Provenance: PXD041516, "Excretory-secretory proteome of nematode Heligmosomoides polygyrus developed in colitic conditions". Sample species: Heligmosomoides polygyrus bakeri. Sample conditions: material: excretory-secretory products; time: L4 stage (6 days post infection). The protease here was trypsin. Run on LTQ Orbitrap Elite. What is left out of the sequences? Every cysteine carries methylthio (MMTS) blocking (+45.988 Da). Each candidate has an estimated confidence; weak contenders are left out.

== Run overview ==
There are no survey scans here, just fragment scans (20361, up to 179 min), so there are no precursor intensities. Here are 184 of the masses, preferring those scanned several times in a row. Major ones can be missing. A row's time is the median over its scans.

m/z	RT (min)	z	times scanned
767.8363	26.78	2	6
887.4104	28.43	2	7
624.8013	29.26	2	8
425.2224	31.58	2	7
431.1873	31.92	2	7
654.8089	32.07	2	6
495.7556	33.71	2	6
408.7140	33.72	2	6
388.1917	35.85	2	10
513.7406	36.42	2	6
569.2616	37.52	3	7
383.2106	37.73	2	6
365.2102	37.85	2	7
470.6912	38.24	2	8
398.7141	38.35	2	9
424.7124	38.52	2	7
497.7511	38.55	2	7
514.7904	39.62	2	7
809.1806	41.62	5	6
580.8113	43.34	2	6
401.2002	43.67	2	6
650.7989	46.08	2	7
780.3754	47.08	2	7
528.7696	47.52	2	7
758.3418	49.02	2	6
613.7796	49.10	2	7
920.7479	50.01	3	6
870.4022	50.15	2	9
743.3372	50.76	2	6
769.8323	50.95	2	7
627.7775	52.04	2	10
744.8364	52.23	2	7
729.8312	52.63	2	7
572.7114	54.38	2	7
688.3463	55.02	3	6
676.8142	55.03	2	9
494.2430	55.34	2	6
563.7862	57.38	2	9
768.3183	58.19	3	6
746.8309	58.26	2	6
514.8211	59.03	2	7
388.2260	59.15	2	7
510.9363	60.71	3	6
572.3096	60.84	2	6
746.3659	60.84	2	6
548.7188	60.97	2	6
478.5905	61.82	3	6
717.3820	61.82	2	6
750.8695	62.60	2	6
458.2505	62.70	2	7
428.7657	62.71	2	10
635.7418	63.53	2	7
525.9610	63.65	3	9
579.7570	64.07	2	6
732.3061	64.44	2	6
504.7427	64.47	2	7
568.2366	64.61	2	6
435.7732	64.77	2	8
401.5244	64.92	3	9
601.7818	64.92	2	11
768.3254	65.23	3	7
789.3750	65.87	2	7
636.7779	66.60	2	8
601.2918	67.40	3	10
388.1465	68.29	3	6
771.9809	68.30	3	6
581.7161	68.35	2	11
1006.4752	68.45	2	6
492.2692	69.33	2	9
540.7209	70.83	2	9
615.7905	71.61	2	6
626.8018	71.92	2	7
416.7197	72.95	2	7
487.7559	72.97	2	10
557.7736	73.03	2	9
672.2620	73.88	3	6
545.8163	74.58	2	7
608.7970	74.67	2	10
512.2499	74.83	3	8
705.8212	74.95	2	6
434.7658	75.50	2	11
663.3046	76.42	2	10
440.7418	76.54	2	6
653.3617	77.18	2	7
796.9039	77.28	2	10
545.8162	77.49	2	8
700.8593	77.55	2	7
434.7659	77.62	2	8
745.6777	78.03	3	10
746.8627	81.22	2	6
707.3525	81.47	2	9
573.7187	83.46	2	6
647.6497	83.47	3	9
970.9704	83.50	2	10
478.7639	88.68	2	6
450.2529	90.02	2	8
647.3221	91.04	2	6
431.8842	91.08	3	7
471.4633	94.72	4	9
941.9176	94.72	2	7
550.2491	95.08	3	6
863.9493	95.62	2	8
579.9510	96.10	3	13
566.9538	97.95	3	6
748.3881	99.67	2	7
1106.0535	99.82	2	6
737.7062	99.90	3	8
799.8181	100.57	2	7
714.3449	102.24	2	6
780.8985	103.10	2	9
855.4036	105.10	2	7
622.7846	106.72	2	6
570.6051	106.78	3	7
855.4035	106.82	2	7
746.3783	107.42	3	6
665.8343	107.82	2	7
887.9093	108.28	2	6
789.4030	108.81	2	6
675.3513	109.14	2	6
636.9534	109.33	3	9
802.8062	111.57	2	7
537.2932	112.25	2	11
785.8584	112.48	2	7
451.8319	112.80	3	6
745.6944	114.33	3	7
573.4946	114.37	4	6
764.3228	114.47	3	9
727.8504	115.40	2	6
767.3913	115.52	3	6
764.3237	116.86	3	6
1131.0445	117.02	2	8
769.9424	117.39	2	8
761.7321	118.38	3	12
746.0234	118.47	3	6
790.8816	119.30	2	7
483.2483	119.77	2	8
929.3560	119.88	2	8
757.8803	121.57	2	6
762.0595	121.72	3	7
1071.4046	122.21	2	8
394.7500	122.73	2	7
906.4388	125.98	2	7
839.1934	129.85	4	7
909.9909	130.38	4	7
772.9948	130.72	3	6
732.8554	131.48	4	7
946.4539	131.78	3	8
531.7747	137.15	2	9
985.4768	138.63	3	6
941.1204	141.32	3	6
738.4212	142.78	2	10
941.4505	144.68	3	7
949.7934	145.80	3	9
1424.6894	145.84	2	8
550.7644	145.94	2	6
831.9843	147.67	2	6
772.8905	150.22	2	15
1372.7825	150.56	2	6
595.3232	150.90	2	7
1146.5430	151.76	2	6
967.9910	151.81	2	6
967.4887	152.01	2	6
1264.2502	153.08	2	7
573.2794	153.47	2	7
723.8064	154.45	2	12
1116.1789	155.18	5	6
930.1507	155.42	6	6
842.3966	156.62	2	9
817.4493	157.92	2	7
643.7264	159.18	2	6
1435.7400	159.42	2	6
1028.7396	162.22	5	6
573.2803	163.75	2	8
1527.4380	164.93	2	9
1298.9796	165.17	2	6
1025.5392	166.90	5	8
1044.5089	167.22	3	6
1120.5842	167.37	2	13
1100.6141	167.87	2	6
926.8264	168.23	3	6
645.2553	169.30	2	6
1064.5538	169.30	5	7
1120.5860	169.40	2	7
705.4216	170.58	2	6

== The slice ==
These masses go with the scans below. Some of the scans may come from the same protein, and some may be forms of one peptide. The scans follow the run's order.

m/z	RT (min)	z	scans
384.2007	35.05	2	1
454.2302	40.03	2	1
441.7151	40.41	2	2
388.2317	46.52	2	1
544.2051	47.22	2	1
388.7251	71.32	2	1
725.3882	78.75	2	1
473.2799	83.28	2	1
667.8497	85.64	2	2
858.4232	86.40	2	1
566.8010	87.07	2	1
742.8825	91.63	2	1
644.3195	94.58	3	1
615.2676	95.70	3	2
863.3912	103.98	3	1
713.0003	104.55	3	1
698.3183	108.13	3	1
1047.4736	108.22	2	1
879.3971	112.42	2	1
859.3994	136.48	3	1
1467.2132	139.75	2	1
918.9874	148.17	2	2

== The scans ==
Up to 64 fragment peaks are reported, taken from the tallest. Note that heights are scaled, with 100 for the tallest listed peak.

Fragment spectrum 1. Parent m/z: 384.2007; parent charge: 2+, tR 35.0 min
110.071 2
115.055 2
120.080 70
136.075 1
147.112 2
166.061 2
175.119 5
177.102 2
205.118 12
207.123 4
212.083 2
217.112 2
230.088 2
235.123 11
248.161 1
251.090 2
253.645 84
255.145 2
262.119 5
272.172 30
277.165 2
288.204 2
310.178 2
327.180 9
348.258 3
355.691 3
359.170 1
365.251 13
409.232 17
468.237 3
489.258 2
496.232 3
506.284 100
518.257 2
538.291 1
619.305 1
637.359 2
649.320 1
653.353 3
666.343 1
Hits:
- GGFPHPR (confidence 99%)
From: Metalloendopeptidase (HPBE_LOCUS16642, A0A183G4Z8)
Interpreted peaks: {"506.284": "y(4)", "253.645": "y(4)^2", "120.080": "imm F", "272.172": "y(2)", "409.232": "y(3)", "327.180": "y(5)^2", "262.119": "b(3)", "175.119": "y(1)", "653.353": "y(5)", "355.691": "y(6)^2", "496.232": "b(5)", "468.237": "a(5)", "255.145": "y(2)-NH3", "110.071": "imm H", "489.258": "y(4)-NH3", "359.170": "b(4)"}

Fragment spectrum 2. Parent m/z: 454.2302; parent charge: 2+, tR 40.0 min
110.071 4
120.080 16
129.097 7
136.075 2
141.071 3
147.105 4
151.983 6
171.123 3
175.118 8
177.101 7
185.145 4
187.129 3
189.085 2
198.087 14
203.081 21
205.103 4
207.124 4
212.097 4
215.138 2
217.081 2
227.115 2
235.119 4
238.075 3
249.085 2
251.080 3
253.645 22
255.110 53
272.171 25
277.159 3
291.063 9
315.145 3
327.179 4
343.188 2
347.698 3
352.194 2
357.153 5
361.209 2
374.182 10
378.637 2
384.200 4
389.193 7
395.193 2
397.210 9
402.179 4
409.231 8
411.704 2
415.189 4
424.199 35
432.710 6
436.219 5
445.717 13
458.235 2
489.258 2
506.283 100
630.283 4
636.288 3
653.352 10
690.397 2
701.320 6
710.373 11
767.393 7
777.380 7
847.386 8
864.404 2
Compared with scan 1, this peptide measures about 140.06 Da heavier. The peaks in common include that scan's y(1), y(2), y(3), y(4), y(4)^2, y(5) and y(5)^2. Moved by the same mass: scan 1's b(3) to 402.179 (b(4) here), b(5) to 636.288 (b(6) here).
Hits:
- [+26.0157]-NGGFPHPR (confidence 90%)
From: Metalloendopeptidase (HPBE_LOCUS16642, A0A183G4Z8)
Interpreted peaks: {"506.283": "y(4)", "255.110": "b(3)", "272.171": "y(2)", "253.645": "y(4)^2", "120.080": "imm F", "198.087": "b(2)", "445.717": "parent-NH3^2", "710.373": "y(6)", "653.352": "y(5)", "374.182": "a(4)", "175.118": "y(1)", "409.231": "y(3)", "767.393": "y(7)", "402.179": "b(4)", "235.119": "int. PH", "207.124": "int. PH-CO", "384.200": "y(7)^2", "327.179": "y(5)^2", "110.071": "imm H", "636.288": "b(6)", "227.115": "a(3)", "489.258": "y(4)-NH3"}

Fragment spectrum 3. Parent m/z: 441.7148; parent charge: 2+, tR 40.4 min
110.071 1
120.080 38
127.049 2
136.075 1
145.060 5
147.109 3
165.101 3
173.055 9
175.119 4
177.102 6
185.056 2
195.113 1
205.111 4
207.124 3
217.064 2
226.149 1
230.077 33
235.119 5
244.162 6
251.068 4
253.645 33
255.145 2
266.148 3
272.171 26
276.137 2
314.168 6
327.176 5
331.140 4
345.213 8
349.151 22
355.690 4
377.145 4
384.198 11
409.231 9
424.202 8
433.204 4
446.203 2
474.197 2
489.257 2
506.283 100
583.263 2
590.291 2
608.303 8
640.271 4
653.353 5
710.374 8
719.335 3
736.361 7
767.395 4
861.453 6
Against scan 2, the neutral mass is about 25.03 Da lighter. The peaks in common include scan 2's y(3), y(4), y(4)^2, y(5), y(5)^2, y(6), y(7) and y(7)^2. Shifted by that mass: scan 2's b(2) to 173.055, b(3) to 230.077, b(4) to 377.145.
Hits:
- N[+0.9840]GGFPHPR (confidence 99%)
From: Metalloendopeptidase (HPBE_LOCUS16642, A0A183G4Z8)
Interpreted peaks: {"506.283": "y(4)", "120.080": "imm F", "230.077": "b(3)", "253.645": "y(4)^2", "272.171": "y(2)", "349.151": "a(4)", "384.198": "y(7)^2", "409.231": "y(3)", "173.055": "b(2)", "710.374": "y(6)", "235.119": "int. PH", "653.353": "y(5)", "327.176": "y(5)^2", "145.060": "a(2)", "355.690": "y(6)^2", "175.119": "y(1)", "433.204": "parent-NH3^2", "377.145": "b(4)", "767.395": "y(7)", "207.124": "int. PH-CO", "489.257": "y(4)-NH3", "255.145": "y(2)-NH3", "474.197": "b(5)", "446.203": "a(5)", "110.071": "imm H"}

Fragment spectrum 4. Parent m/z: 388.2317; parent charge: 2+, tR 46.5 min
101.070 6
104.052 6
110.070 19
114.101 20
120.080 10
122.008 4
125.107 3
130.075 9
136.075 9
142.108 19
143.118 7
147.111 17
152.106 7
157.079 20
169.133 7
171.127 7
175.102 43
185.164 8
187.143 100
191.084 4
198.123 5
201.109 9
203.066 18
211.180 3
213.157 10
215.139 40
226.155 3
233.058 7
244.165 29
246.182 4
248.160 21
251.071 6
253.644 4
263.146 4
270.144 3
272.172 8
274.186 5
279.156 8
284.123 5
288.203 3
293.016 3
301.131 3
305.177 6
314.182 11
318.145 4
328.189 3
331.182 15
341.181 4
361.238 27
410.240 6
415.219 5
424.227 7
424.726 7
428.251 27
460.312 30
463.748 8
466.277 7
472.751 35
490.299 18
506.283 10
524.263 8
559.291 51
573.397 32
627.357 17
Hits:
- SDIVLTK (confidence 95%)
From: Metalloendopeptidase (HPBE_LOCUS16642, A0A183G4Z8)
Interpreted peaks: {"573.397": "y(5)", "460.312": "y(4)", "361.238": "y(3)", "248.160": "y(2)", "203.066": "b(2)", "147.111": "y(1)", "415.219": "b(4)"}

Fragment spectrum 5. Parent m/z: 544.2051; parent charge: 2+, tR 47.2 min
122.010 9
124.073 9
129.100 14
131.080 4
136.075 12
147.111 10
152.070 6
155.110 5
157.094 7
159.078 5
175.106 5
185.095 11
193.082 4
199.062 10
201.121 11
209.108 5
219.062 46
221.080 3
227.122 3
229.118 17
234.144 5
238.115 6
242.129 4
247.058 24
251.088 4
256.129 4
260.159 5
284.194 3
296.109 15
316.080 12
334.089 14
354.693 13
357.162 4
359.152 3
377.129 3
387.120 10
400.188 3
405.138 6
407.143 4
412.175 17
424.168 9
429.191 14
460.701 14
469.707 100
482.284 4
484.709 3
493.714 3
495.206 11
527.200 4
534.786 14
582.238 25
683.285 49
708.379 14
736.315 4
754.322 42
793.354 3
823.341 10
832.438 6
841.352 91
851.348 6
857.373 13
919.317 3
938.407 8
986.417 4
Hits:
- CPSATSAQCK (confidence 99%)
From: Metalloendopeptidase (HPBE_LOCUS16642, A0A183G4Z8)
Interpreted peaks: {"469.707": "y(9)^2", "841.352": "y(8)", "683.285": "y(6)", "219.062": "a(2)", "754.322": "y(7)", "582.238": "y(5)", "247.058": "b(2)", "412.175": "y(8)-H2O^2", "296.109": "y(2)", "460.701": "y(9)-H2O^2", "334.089": "b(3)", "316.080": "b(3)-H2O", "495.206": "y(4)", "387.120": "b(4)-H2O", "823.341": "y(8)-H2O", "147.111": "y(1)", "122.010": "a(1)", "424.168": "y(3)", "938.407": "y(9)", "159.078": "int. SA", "407.143": "y(3)-NH3", "736.315": "y(7)-H2O", "256.129": "int. PSA", "131.080": "int. SA-CO"}

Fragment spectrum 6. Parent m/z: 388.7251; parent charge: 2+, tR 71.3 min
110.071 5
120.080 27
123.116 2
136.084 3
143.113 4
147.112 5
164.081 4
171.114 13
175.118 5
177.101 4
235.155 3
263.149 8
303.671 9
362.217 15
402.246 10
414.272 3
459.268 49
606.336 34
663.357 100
Hits:
- IGFGGGLR (confidence 95%)
From: Metalloendopeptidase (HPBE_LOCUS16642, A0A183G4Z8)
Interpreted peaks: {"663.357": "y(7)", "459.268": "y(5)", "606.336": "y(6)", "120.080": "imm F", "171.114": "b(2)", "402.246": "y(4)", "303.671": "y(6)^2", "175.118": "y(1)"}

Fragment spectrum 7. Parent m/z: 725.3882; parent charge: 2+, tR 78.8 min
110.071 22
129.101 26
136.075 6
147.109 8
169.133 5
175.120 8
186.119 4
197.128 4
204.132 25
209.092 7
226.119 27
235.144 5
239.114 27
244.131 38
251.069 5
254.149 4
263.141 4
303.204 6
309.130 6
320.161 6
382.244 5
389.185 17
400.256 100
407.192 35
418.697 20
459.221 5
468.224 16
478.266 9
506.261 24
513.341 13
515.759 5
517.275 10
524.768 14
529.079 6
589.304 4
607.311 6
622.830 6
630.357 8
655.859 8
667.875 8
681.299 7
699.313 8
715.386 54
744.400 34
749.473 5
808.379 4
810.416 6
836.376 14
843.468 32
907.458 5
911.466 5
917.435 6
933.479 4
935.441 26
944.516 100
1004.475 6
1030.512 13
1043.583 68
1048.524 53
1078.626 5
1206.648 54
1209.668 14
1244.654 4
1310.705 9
Hits:
- DKYVTVNIENVR (confidence 99%)
From: Metalloendopeptidase (HPBE_LOCUS16642, A0A183G4Z8)
Interpreted peaks: {"944.516": "y(8)", "1043.583": "y(9)", "1206.648": "y(10)", "244.131": "b(2)", "407.192": "b(3)", "744.400": "y(6)", "843.468": "y(7)", "226.119": "b(2)-H2O", "506.261": "b(4)", "389.185": "b(3)-H2O", "517.275": "y(4)", "478.266": "a(4)", "667.875": "y(11)^2", "630.357": "y(5)", "175.120": "y(1)", "136.075": "imm Y", "607.311": "b(5)", "235.144": "int. YV-CO", "589.304": "b(5)-H2O", "263.141": "int. YV"}

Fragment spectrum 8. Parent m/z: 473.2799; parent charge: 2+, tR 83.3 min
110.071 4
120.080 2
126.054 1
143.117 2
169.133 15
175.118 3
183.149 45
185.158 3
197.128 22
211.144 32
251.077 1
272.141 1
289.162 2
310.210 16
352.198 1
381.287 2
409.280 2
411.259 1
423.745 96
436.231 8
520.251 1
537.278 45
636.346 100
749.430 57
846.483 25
Hits:
- VPIVTFNR (confidence 99%)
From: Metalloendopeptidase (HPBE_LOCUS16642, A0A183G4Z8)
Interpreted peaks: {"636.346": "y(5)", "423.745": "y(7)^2", "749.430": "y(6)", "183.149": "int. PI-CO", "537.278": "y(4)", "211.144": "int. PI", "846.483": "y(7)", "197.128": "b(2)", "310.210": "b(3)", "169.133": "a(2)", "436.231": "y(3)", "175.118": "y(1)", "409.280": "b(4)", "120.080": "imm F", "381.287": "a(4)", "289.162": "y(2)", "411.259": "int. PIVT", "520.251": "y(4)-NH3"}

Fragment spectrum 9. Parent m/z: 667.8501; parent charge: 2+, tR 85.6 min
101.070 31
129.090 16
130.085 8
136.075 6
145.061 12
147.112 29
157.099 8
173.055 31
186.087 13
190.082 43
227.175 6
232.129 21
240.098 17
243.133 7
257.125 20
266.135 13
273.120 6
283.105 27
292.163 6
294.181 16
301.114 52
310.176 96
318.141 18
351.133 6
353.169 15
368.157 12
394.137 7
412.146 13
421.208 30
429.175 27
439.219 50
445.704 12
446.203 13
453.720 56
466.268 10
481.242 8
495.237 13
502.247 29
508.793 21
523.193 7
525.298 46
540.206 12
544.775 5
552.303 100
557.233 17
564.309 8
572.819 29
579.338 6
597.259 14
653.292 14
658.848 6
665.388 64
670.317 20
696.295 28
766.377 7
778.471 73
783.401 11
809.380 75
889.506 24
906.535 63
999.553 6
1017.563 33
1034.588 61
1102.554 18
Hits:
- DGQQQLILEYK (confidence 99%)
From: Metalloendopeptidase (HPBE_LOCUS16642, A0A183G4Z8)
Interpreted peaks: {"552.303": "y(4)", "310.176": "y(2)", "778.471": "y(6)", "665.388": "y(5)", "906.535": "y(7)", "1034.588": "y(8)", "301.114": "b(3)", "439.219": "y(3)", "1017.563": "y(8)-NH3", "101.070": "imm Q", "173.055": "b(2)", "421.208": "y(3)-H2O", "147.112": "y(1)", "572.819": "y(9)-H2O^2", "429.175": "b(4)", "283.105": "b(3)-H2O", "889.506": "y(7)-NH3", "508.793": "y(8)-H2O^2", "257.125": "int. QQ", "670.317": "b(6)", "557.233": "b(5)", "653.292": "b(6)-NH3", "186.087": "int. GQ", "412.146": "b(4)-NH3", "145.061": "a(2)", "540.206": "b(5)-NH3", "783.401": "b(7)", "130.085": "y(1)-NH3", "243.133": "int. LE", "766.377": "b(7)-NH3", "136.075": "imm Y", "658.848": "parent-H2O^2", "227.175": "int. LI", "273.120": "a(3)"}

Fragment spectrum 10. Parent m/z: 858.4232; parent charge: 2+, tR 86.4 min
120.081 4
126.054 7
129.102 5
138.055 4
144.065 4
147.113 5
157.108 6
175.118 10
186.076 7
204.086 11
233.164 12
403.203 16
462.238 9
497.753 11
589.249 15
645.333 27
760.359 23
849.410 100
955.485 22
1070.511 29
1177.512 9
Hits:
- RQAEEIIDDIEGGNR as its M+1 isotope (confidence 90%)
From: Metalloendopeptidase (HPBE_LOCUS16642, A0A183G4Z8)
Interpreted peaks: {"849.410": "parent-NH3^2", "1070.511": "b(9)", "645.333": "y(6)", "760.359": "y(7)", "955.485": "b(8)", "403.203": "y(4)", "175.118": "y(1)", "157.108": "y(1)-H2O"}

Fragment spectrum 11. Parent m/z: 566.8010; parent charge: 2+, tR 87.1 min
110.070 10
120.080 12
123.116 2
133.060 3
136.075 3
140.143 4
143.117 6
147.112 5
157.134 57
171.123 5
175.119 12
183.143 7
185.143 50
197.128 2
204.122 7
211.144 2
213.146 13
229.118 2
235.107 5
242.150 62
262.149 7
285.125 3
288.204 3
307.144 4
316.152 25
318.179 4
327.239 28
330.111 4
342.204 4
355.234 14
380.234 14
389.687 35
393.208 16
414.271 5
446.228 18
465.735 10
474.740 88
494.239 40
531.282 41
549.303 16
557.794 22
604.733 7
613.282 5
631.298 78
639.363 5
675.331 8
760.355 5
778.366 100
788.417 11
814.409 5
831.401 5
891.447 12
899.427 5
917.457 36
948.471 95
Hits:
- ALGLFHTMSR (confidence 99%)
From: Metalloendopeptidase (HPBE_LOCUS16642, A0A183G4Z8)
Interpreted peaks: {"778.366": "y(6)", "948.471": "y(8)", "474.740": "y(8)^2", "631.298": "y(5)", "242.150": "b(3)", "157.134": "a(2)", "531.282": "y(9)^2", "494.239": "y(4)", "389.687": "y(6)^2", "327.239": "a(4)", "316.152": "y(5)^2", "557.794": "parent-H2O^2", "446.228": "y(7)^2", "355.234": "b(4)", "120.080": "imm F", "175.119": "y(1)", "891.447": "y(7)", "465.735": "y(8)-H2O^2", "110.070": "imm H", "262.149": "y(2)", "639.363": "b(6)", "760.355": "y(6)-H2O", "613.282": "y(5)-H2O", "307.144": "y(5)-H2O^2", "318.179": "int. GLF"}

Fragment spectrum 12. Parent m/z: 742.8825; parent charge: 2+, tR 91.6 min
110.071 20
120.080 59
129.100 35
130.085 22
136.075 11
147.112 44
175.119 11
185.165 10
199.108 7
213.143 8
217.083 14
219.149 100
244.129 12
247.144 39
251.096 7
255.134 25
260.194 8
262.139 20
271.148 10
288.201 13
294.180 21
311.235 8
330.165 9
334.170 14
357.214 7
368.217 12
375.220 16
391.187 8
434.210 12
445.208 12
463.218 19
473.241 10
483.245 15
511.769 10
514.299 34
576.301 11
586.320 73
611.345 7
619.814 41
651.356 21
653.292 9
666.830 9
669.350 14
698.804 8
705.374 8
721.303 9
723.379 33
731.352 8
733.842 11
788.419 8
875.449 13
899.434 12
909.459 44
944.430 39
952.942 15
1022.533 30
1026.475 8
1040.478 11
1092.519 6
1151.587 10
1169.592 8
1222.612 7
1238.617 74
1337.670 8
Hits:
- FVSEIWHPNIDK (confidence 99%)
From: E2 ubiquitin-conjugating enzyme (HPBE_LOCUS9038, A0A183FNG4)
Interpreted peaks: {"219.149": "a(2)", "1238.617": "y(10)", "586.320": "y(5)", "120.080": "imm F", "909.459": "y(7)", "147.112": "y(1)", "619.814": "y(10)^2", "247.144": "b(2)", "723.379": "y(6)", "1022.533": "y(8)", "130.085": "y(1)-NH3", "262.139": "y(2)", "110.071": "imm H", "463.218": "b(4)", "375.220": "y(3)", "217.083": "int. SE", "669.350": "y(11)^2", "334.170": "b(3)", "899.434": "b(7)", "445.208": "b(4)-H2O", "244.129": "y(2)-H2O", "576.301": "b(5)", "511.769": "y(8)^2", "1151.587": "y(9)", "330.165": "int. SEI", "705.374": "y(6)-H2O", "1337.670": "y(11)", "357.214": "y(3)-H2O", "1092.519": "b(9)-H2O"}

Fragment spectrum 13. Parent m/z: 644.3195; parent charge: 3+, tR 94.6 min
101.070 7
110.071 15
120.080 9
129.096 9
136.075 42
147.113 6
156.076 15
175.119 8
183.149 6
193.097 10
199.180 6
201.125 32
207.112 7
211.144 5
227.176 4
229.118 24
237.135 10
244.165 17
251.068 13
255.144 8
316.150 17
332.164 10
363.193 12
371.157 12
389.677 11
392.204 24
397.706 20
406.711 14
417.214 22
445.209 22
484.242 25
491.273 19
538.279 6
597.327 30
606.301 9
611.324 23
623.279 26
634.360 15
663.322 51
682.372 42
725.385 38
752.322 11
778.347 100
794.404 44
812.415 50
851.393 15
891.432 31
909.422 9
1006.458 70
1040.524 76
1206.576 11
Hits:
- LPGSEIQSIDIDGDVHVH (confidence 95%)
- PLGSEIQSIDIDGDVHVH (confidence 5%)
From: Galectin (HPBE_LOCUS24839, A0A183GQ70)
Interpreted peaks, assuming the first: {"778.347": "y(7)", "1040.524": "b(10)", "1006.458": "y(9)", "663.322": "y(6)", "812.415": "b(8)", "794.404": "b(8)-H2O", "725.385": "b(7)", "201.125": "int. SI", "891.432": "y(8)", "597.327": "b(6)", "484.242": "b(5)", "229.118": "int. ID", "392.204": "y(3)", "491.273": "y(4)", "316.150": "int. SID", "156.076": "y(1)", "110.071": "imm H", "371.157": "int. PGSE", "389.677": "y(7)^2", "1206.576": "y(11)", "332.164": "y(6)^2", "237.135": "y(2)-H2O", "606.301": "y(5)", "255.144": "y(2)", "101.070": "imm Q", "183.149": "a(2)", "211.144": "b(2)"}

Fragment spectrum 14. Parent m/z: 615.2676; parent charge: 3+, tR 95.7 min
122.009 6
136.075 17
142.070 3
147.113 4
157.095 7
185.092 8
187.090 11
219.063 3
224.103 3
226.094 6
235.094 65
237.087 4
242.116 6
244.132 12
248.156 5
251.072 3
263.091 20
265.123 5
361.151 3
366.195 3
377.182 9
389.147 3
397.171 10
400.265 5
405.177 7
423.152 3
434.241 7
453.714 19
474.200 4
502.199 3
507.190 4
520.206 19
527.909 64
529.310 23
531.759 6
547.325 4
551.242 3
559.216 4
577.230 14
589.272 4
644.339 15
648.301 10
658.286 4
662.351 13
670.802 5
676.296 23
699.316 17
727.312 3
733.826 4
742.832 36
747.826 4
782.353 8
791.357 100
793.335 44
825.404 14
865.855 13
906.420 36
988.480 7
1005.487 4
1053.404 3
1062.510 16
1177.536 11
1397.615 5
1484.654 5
Hits:
- ICPSGYDGVLCDERPK (confidence 99%)
From: Metalloendopeptidase (HPBE_LOCUS16642, A0A183G4Z8)
Interpreted peaks: {"791.357": "y(14)^2", "235.094": "a(2)", "527.909": "y(14)^3", "793.335": "y(6)", "906.420": "y(7)", "742.832": "y(13)^2", "529.310": "y(4)", "263.091": "b(2)", "520.206": "int. PSGYD", "453.714": "y(7)^2", "136.075": "imm Y", "699.316": "y(12)^2", "1062.510": "y(9)", "644.339": "y(5)", "577.230": "int. PSGYDG", "865.855": "y(15)^2", "1177.536": "y(10)", "397.171": "y(6)^2", "185.092": "int. PS", "782.353": "y(14)-H2O^2", "405.177": "int. PSGY", "242.116": "int. PSG", "531.759": "y(9)^2", "400.265": "y(3)", "1484.654": "y(13)", "1397.615": "y(12)", "670.802": "y(11)^2", "733.826": "y(13)-H2O^2", "589.272": "y(10)^2", "1005.487": "y(8)", "147.113": "y(1)", "224.103": "int. PSG-H2O", "423.152": "int. SGYD"}

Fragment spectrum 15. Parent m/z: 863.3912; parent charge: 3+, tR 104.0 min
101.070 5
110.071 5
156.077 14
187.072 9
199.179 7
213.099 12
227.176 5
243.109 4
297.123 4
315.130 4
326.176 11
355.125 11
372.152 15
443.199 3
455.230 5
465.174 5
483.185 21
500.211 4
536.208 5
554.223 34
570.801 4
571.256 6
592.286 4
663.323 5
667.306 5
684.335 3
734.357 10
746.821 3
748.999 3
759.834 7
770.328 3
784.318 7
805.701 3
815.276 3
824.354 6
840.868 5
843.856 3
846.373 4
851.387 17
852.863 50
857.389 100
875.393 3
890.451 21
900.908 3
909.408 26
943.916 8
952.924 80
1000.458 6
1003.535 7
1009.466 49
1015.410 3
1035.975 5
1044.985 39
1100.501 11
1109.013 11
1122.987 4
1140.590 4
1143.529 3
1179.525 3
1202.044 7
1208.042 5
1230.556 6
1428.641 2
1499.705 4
Hits:
- QGGEQALSLGENCDHIGVAAHELGH (confidence 99%)
From: Metalloendopeptidase (HPBE_LOCUS16642, A0A183G4Z8)
Interpreted peaks: {"857.389": "parent-H2O^3", "952.924": "y(18)^2", "852.863": "y(16)^2", "1009.466": "y(19)^2", "1044.985": "y(20)^2", "554.223": "b(6)-NH3", "909.408": "y(17)^2", "890.451": "y(9)", "483.185": "b(5)-NH3", "372.152": "b(4)", "156.077": "y(1)", "213.099": "y(2)", "1100.501": "y(21)-NH3^2", "1109.013": "y(21)^2", "355.125": "b(4)-NH3", "734.357": "y(7)", "187.072": "int. GE", "943.916": "y(18)-H2O^2", "784.318": "b(15)-H2O^2", "1202.044": "y(23)^2", "1003.535": "y(10)", "759.834": "y(14)^2", "1000.458": "y(19)-H2O^2", "824.354": "y(15)^2", "1230.556": "y(24)^2", "110.071": "imm H", "840.868": "b(16)-H2O^2", "1035.975": "y(20)-H2O^2", "1208.042": "b(24)-H2O^2", "667.306": "b(7)-NH3", "101.070": "a(1)", "455.230": "y(4)", "663.323": "y(6)", "592.286": "y(5)", "570.801": "y(11)^2", "500.211": "b(5)", "243.109": "b(3)", "315.130": "int. GEQ", "1140.590": "y(11)", "1122.987": "b(22)-H2O^2", "1179.525": "b(23)-H2O^2", "843.856": "y(16)-H2O^2", "684.335": "b(7)"}

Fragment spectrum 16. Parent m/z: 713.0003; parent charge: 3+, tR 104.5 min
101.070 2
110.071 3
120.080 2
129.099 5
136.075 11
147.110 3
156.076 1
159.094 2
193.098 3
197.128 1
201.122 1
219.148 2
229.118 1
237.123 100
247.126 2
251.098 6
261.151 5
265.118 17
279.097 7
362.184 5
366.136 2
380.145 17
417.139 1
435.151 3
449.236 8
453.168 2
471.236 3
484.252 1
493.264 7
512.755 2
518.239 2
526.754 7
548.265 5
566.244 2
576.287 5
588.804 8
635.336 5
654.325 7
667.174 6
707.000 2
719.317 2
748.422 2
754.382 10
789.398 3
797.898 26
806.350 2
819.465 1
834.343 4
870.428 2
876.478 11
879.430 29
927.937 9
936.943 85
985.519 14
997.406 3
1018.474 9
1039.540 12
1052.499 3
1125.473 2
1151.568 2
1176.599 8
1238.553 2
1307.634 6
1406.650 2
Hits:
- TYDYSSIMHYGALSVSTNK (confidence 99%)
From: Metalloendopeptidase (HPBE_LOCUS16642, A0A183G4Z8)
Interpreted peaks: {"237.123": "a(2)", "936.943": "y(17)^2", "879.430": "y(16)^2", "797.898": "y(15)^2", "265.118": "b(2)", "380.145": "b(3)", "1039.540": "y(10)", "136.075": "imm Y", "876.478": "y(9)", "754.382": "y(14)^2", "1018.474": "y(18)^2", "927.937": "y(17)-H2O^2", "1176.599": "y(11)", "449.236": "y(4)", "588.804": "y(11)^2", "279.097": "int. YD", "654.325": "y(12)^2", "1307.634": "y(12)", "635.336": "y(6)", "110.071": "imm H", "748.422": "y(7)", "870.428": "y(16)-H2O^2", "707.000": "parent-H2O^3", "201.122": "int. SI", "819.465": "y(8)"}

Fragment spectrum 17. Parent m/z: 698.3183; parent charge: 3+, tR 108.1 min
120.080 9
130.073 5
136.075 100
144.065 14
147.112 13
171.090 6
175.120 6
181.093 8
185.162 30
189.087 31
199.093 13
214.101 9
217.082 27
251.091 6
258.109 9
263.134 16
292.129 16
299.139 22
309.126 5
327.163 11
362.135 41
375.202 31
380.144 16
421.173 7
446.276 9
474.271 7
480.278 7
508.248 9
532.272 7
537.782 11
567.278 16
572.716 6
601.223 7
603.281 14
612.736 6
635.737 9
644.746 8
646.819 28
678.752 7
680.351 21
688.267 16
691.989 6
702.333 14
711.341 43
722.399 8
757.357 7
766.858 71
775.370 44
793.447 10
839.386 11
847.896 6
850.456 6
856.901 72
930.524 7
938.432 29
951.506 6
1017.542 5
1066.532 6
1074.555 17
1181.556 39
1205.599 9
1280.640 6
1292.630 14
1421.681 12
Hits:
- DTYYQESMGSHILSFADK as its M+1 isotope (confidence 99%)
From: Metalloendopeptidase (HPBE_LOCUS16642, A0A183G4Z8)
Interpreted peaks: {"136.075": "imm Y", "856.901": "y(15)^2", "766.858": "y(14)-NH3^2", "775.370": "y(14)^2", "711.341": "y(13)^2", "362.135": "b(3)-H2O", "189.087": "a(2)", "938.432": "y(16)^2", "646.819": "y(12)^2", "217.082": "b(2)", "1074.555": "y(10)", "380.144": "b(3)", "567.278": "y(5)", "292.129": "int. YQ", "702.333": "y(13)-H2O^2", "1292.630": "y(12)", "147.112": "y(1)", "1421.681": "y(13)", "537.782": "y(10)^2", "793.447": "y(7)", "120.080": "imm F", "1205.599": "y(11)", "258.109": "int. QE", "421.173": "int. YQE", "847.896": "y(15)-H2O^2", "1017.542": "y(9)"}

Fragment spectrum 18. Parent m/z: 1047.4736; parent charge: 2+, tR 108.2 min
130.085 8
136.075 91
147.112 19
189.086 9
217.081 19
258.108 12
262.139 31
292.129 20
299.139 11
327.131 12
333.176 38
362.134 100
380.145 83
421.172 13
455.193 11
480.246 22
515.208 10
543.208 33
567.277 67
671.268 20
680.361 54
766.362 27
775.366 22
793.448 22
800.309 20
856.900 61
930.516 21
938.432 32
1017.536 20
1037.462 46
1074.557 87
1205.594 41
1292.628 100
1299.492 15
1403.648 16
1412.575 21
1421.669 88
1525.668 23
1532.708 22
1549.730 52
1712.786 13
Hits:
- DTYYQESMGSHILSFADK as its M+2 isotope (confidence 99%)
From: Metalloendopeptidase (HPBE_LOCUS16642, A0A183G4Z8)
Interpreted peaks: {"362.134": "b(3)-H2O", "1292.628": "y(12)", "136.075": "imm Y", "1421.669": "y(13)", "1074.557": "y(10)", "380.145": "b(3)", "567.277": "y(5)", "856.900": "y(15)^2", "680.361": "y(6)", "1549.730": "y(14)", "1037.462": "parent-H2O^2", "1205.594": "y(11)", "333.176": "y(3)", "543.208": "b(4)", "938.432": "y(16)^2", "262.139": "y(2)", "766.362": "y(14)-H2O^2", "1525.668": "b(13)", "1532.708": "y(14)-NH3", "775.366": "y(14)^2", "480.246": "y(4)", "793.448": "y(7)", "1412.575": "b(12)", "292.129": "int. YQ", "671.268": "b(5)", "800.309": "b(6)", "1017.536": "y(9)", "147.112": "y(1)", "217.081": "b(2)", "1299.492": "b(11)", "1712.786": "y(15)", "421.172": "int. YQE", "327.131": "int. YY", "258.108": "int. QE", "455.193": "int. YYQ", "299.139": "int. YY-CO", "189.086": "a(2)", "130.085": "y(1)-NH3"}

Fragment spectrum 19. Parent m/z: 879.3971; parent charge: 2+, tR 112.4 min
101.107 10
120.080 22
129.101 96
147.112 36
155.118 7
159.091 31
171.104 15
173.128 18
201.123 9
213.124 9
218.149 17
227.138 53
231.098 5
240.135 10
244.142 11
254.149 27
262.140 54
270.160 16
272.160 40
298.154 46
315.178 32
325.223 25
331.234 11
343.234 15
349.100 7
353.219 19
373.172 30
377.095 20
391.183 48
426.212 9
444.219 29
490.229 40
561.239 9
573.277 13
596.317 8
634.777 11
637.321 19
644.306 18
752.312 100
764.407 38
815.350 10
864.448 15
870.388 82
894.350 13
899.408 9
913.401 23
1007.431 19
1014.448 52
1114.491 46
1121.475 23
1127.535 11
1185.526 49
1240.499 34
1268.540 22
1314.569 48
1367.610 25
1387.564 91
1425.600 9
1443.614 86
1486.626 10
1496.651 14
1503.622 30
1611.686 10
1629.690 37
Hits:
- KWEEATCINFVEDK (confidence 99%)
From: Metalloendopeptidase (HPBE_LOCUS16642, A0A183G4Z8)
Interpreted peaks: {"129.101": "y(1)-H2O", "1443.614": "y(12)", "870.388": "parent-H2O^2", "262.140": "y(2)", "1185.526": "y(10)", "1314.569": "y(11)", "391.183": "y(3)", "298.154": "b(2)-NH3", "1114.491": "y(9)", "490.229": "int. NFVE", "1629.690": "y(13)", "147.112": "y(1)", "315.178": "b(2)", "159.091": "imm W", "373.172": "y(3)-H2O", "444.219": "b(3)", "1367.610": "b(11)", "1121.475": "b(9)", "1268.540": "b(10)", "120.080": "imm F", "637.321": "y(5)", "1007.431": "b(8)", "644.306": "b(5)", "864.448": "y(7)", "1496.651": "b(12)", "894.350": "b(7)", "634.777": "b(10)^2", "1611.686": "b(13)", "815.350": "y(13)^2", "101.107": "a(1)", "561.239": "b(9)^2", "1425.600": "y(12)-H2O", "426.212": "b(3)-H2O"}

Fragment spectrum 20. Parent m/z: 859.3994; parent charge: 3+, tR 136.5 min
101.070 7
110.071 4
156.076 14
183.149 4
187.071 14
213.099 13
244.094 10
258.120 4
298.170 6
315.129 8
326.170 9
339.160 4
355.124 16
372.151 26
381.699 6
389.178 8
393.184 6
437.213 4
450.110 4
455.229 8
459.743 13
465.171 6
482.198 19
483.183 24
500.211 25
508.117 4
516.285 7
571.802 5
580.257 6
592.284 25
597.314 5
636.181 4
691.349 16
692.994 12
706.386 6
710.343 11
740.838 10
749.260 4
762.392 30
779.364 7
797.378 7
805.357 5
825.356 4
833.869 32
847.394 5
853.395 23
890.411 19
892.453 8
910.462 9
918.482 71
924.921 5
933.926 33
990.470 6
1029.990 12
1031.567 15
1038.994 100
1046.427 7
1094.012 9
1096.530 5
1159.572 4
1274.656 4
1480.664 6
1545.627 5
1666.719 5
Hits:
- QGGEQPLSLGEGCDQIGVAVHELGH (confidence 99%)
From: Metalloendopeptidase (HPBE_LOCUS16642, A0A183G4Z8)
Interpreted peaks: {"1038.994": "y(20)^2", "918.482": "y(9)", "933.926": "y(18)^2", "833.869": "y(16)^2", "762.392": "y(7)", "372.151": "b(4)", "500.211": "b(5)", "592.284": "y(5)", "483.183": "b(5)-NH3", "853.395": "parent-H2O^3", "890.411": "y(17)^2", "482.198": "b(5)-H2O", "355.124": "b(4)-NH3", "691.349": "y(6)", "1031.567": "y(10)", "187.071": "int. GE", "156.076": "y(1)", "459.743": "y(9)^2", "213.099": "y(2)", "1029.990": "y(20)-H2O^2", "710.343": "b(7)", "740.838": "y(14)^2", "244.094": "int. DQ", "910.462": "b(9)", "1094.012": "y(21)-H2O^2", "455.229": "y(4)", "892.453": "b(9)-H2O", "315.129": "int. GEQ", "779.364": "b(8)-H2O", "101.070": "a(1)", "797.378": "b(8)", "516.285": "y(10)^2", "381.699": "y(7)^2", "1480.664": "y(14)", "990.470": "y(19)^2", "924.921": "y(18)-H2O^2", "571.802": "y(11)-NH3^2", "1096.530": "b(11)", "1666.719": "y(16)", "805.357": "y(15)^2", "1545.627": "b(15)", "110.071": "imm H", "437.213": "y(4)-H2O", "825.356": "y(16)-NH3^2", "1274.656": "y(12)", "450.110": "int. GCDQ"}

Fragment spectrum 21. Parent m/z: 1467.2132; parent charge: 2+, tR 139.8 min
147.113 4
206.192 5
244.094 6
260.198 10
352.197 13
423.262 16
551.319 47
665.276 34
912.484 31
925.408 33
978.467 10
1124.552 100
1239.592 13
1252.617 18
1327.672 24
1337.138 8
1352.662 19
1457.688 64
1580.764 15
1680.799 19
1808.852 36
Hits:
- YDRDDFITVNIDNVQPDFVDQYIK as its M+1 isotope (confidence 90%)
From: Metalloendopeptidase (HPBE_LOCUS16642, A0A183G4Z8)
Interpreted peaks: {"1124.552": "y(9)", "1457.688": "parent-H2O^2", "551.319": "y(4)", "1808.852": "b(15)", "925.408": "b(7)", "912.484": "y(7)", "1327.672": "y(22)^2", "1680.799": "b(14)", "1352.662": "b(11)", "1252.617": "y(10)", "423.262": "y(3)", "1580.764": "y(13)", "260.198": "y(2)", "244.094": "int. DQ", "147.113": "y(1)"}

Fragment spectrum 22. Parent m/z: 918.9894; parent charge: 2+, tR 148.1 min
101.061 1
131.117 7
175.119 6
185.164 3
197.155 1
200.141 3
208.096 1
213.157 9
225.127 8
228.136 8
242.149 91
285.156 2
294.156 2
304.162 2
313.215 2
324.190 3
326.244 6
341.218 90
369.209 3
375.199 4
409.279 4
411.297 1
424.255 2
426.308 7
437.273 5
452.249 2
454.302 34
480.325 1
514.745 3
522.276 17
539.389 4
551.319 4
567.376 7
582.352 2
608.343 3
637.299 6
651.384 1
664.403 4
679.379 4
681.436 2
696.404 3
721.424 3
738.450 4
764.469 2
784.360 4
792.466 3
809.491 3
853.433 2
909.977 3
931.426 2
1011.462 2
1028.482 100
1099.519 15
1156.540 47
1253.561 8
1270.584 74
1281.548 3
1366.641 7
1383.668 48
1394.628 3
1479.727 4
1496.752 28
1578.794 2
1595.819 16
Hits:
- IQVLLNGAPFFDFAER (confidence 99%)
From: Galectin (HPBE_LOCUS24839, A0A183GQ70)
Interpreted peaks: {"1028.482": "y(8)", "242.149": "b(2)", "341.218": "b(3)", "1270.584": "y(11)", "1383.668": "y(12)", "1156.540": "y(10)", "454.302": "b(4)", "1496.752": "y(13)", "1595.819": "y(14)", "1099.519": "y(9)", "228.136": "int. QV", "1253.561": "y(11)-NH3", "426.308": "a(4)", "1366.641": "y(12)-NH3", "326.244": "int. VLL", "175.119": "y(1)", "637.299": "y(5)", "437.273": "b(4)-NH3", "664.403": "b(6)-NH3", "1479.727": "y(13)-NH3", "375.199": "y(3)", "784.360": "y(6)", "738.450": "b(7)", "809.491": "b(8)", "514.745": "y(8)^2", "792.466": "b(8)-NH3", "324.190": "b(3)-NH3", "721.424": "b(7)-NH3", "909.977": "parent-H2O^2", "304.162": "y(2)", "1578.794": "y(14)-NH3", "1011.462": "y(8)-NH3", "853.433": "y(15)-H2O^2", "931.426": "y(7)", "285.156": "int. LNG"}

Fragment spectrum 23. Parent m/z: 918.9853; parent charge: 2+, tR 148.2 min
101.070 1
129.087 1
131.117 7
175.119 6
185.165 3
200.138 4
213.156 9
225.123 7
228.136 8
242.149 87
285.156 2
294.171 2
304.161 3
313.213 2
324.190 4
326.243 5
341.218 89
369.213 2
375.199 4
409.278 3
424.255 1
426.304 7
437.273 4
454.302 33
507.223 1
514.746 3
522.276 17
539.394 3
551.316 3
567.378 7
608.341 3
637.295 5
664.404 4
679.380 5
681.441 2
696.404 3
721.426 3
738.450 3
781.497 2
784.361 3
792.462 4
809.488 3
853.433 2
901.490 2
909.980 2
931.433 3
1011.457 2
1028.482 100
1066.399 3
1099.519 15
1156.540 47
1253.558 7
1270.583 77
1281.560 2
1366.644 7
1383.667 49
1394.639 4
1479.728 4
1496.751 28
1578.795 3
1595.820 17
Same precursor as scan 22 and at about the same time. Shared peaks include that scan's y(8), y(8)^2, y(9), y(10), y(11), y(12), y(13) and y(14).
Hits:
- IQVLLNGAPFFDFAER (confidence 99%)
From: Galectin (HPBE_LOCUS24839, A0A183GQ70)
Interpreted peaks: {"1028.482": "y(8)", "341.218": "b(3)", "242.149": "b(2)", "1270.583": "y(11)", "1383.667": "y(12)", "1156.540": "y(10)", "454.302": "b(4)", "1496.751": "y(13)", "1595.820": "y(14)", "1099.519": "y(9)", "228.136": "int. QV", "225.123": "b(2)-NH3", "1253.558": "y(11)-NH3", "1366.644": "y(12)-NH3", "426.304": "a(4)", "175.119": "y(1)", "326.243": "int. VLL", "637.295": "y(5)", "1479.728": "y(13)-NH3", "437.273": "b(4)-NH3", "664.404": "b(6)-NH3", "792.462": "b(8)-NH3", "324.190": "b(3)-NH3", "375.199": "y(3)", "200.138": "int. QV-CO", "784.361": "y(6)", "738.450": "b(7)", "514.746": "y(8)^2", "809.488": "b(8)", "931.433": "y(7)", "1578.795": "y(14)-NH3", "721.426": "b(7)-NH3", "304.161": "y(2)", "909.980": "parent-H2O^2", "853.433": "y(15)-H2O^2", "1011.457": "y(8)-NH3", "285.156": "int. LNG", "781.497": "a(8)", "101.070": "imm Q", "507.223": "int. PFFD"}

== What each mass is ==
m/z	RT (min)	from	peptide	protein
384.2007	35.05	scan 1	GGFPHPR	Metalloendopeptidase (A0A183G4Z8)
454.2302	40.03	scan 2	[+26.0157]-NGGFPHPR	Metalloendopeptidase (A0A183G4Z8)
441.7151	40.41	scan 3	N[+0.9840]GGFPHPR	Metalloendopeptidase (A0A183G4Z8)
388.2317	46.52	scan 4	SDIVLTK	Metalloendopeptidase (A0A183G4Z8)
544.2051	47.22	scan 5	CPSATSAQCK	Metalloendopeptidase (A0A183G4Z8)
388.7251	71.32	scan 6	IGFGGGLR	Metalloendopeptidase (A0A183G4Z8)
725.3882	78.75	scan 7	DKYVTVNIENVR	Metalloendopeptidase (A0A183G4Z8)
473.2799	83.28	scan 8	VPIVTFNR	Metalloendopeptidase (A0A183G4Z8)
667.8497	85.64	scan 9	DGQQQLILEYK	Metalloendopeptidase (A0A183G4Z8)
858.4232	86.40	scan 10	RQAEEIIDDIEGGNR as its M+1 isotope	Metalloendopeptidase (A0A183G4Z8)
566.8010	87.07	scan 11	ALGLFHTMSR	Metalloendopeptidase (A0A183G4Z8)
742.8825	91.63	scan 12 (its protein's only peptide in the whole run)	FVSEIWHPNIDK	E2 ubiquitin-conjugating enzyme (A0A183FNG4) (rests on one peptide)
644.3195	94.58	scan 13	LPGSEIQSIDIDGDVHVH	Galectin (A0A183GQ70)
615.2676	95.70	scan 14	ICPSGYDGVLCDERPK	Metalloendopeptidase (A0A183G4Z8)
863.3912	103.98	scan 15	QGGEQALSLGENCDHIGVAAHELGH	Metalloendopeptidase (A0A183G4Z8)
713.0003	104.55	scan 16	TYDYSSIMHYGALSVSTNK	Metalloendopeptidase (A0A183G4Z8)
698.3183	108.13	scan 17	DTYYQESMGSHILSFADK as its M+1 isotope	Metalloendopeptidase (A0A183G4Z8)
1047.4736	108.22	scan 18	DTYYQESMGSHILSFADK as its M+2 isotope	Metalloendopeptidase (A0A183G4Z8)
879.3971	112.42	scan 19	KWEEATCINFVEDK	Metalloendopeptidase (A0A183G4Z8)
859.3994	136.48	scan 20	QGGEQPLSLGEGCDQIGVAVHELGH	Metalloendopeptidase (A0A183G4Z8)
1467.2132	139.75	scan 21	YDRDDFITVNIDNVQPDFVDQYIK as its M+1 isotope	Metalloendopeptidase (A0A183G4Z8)
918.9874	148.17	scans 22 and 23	IQVLLNGAPFFDFAER	Galectin (A0A183GQ70)

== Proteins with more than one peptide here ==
- Scans 1, 2, 3, 4, 5, 6, 7, 8, 9, 10, 11, 14, 15, 16, 17, 18, 19, 20 and 21: 17 peptides of Metalloendopeptidase (HPBE_LOCUS16642, A0A183G4Z8). These scans cover residues 183-196, 236-294, 306-324, 332-349, 362-379, 385-400, 419-426, 510-531, 628-652, 666-677 and 853-871 of its 874 residues.
- Scans 13, 22 and 23: 2 peptides of Galectin (HPBE_LOCUS24839, A0A183GQ70). These scans cover residues 88-121 of its 126 residues.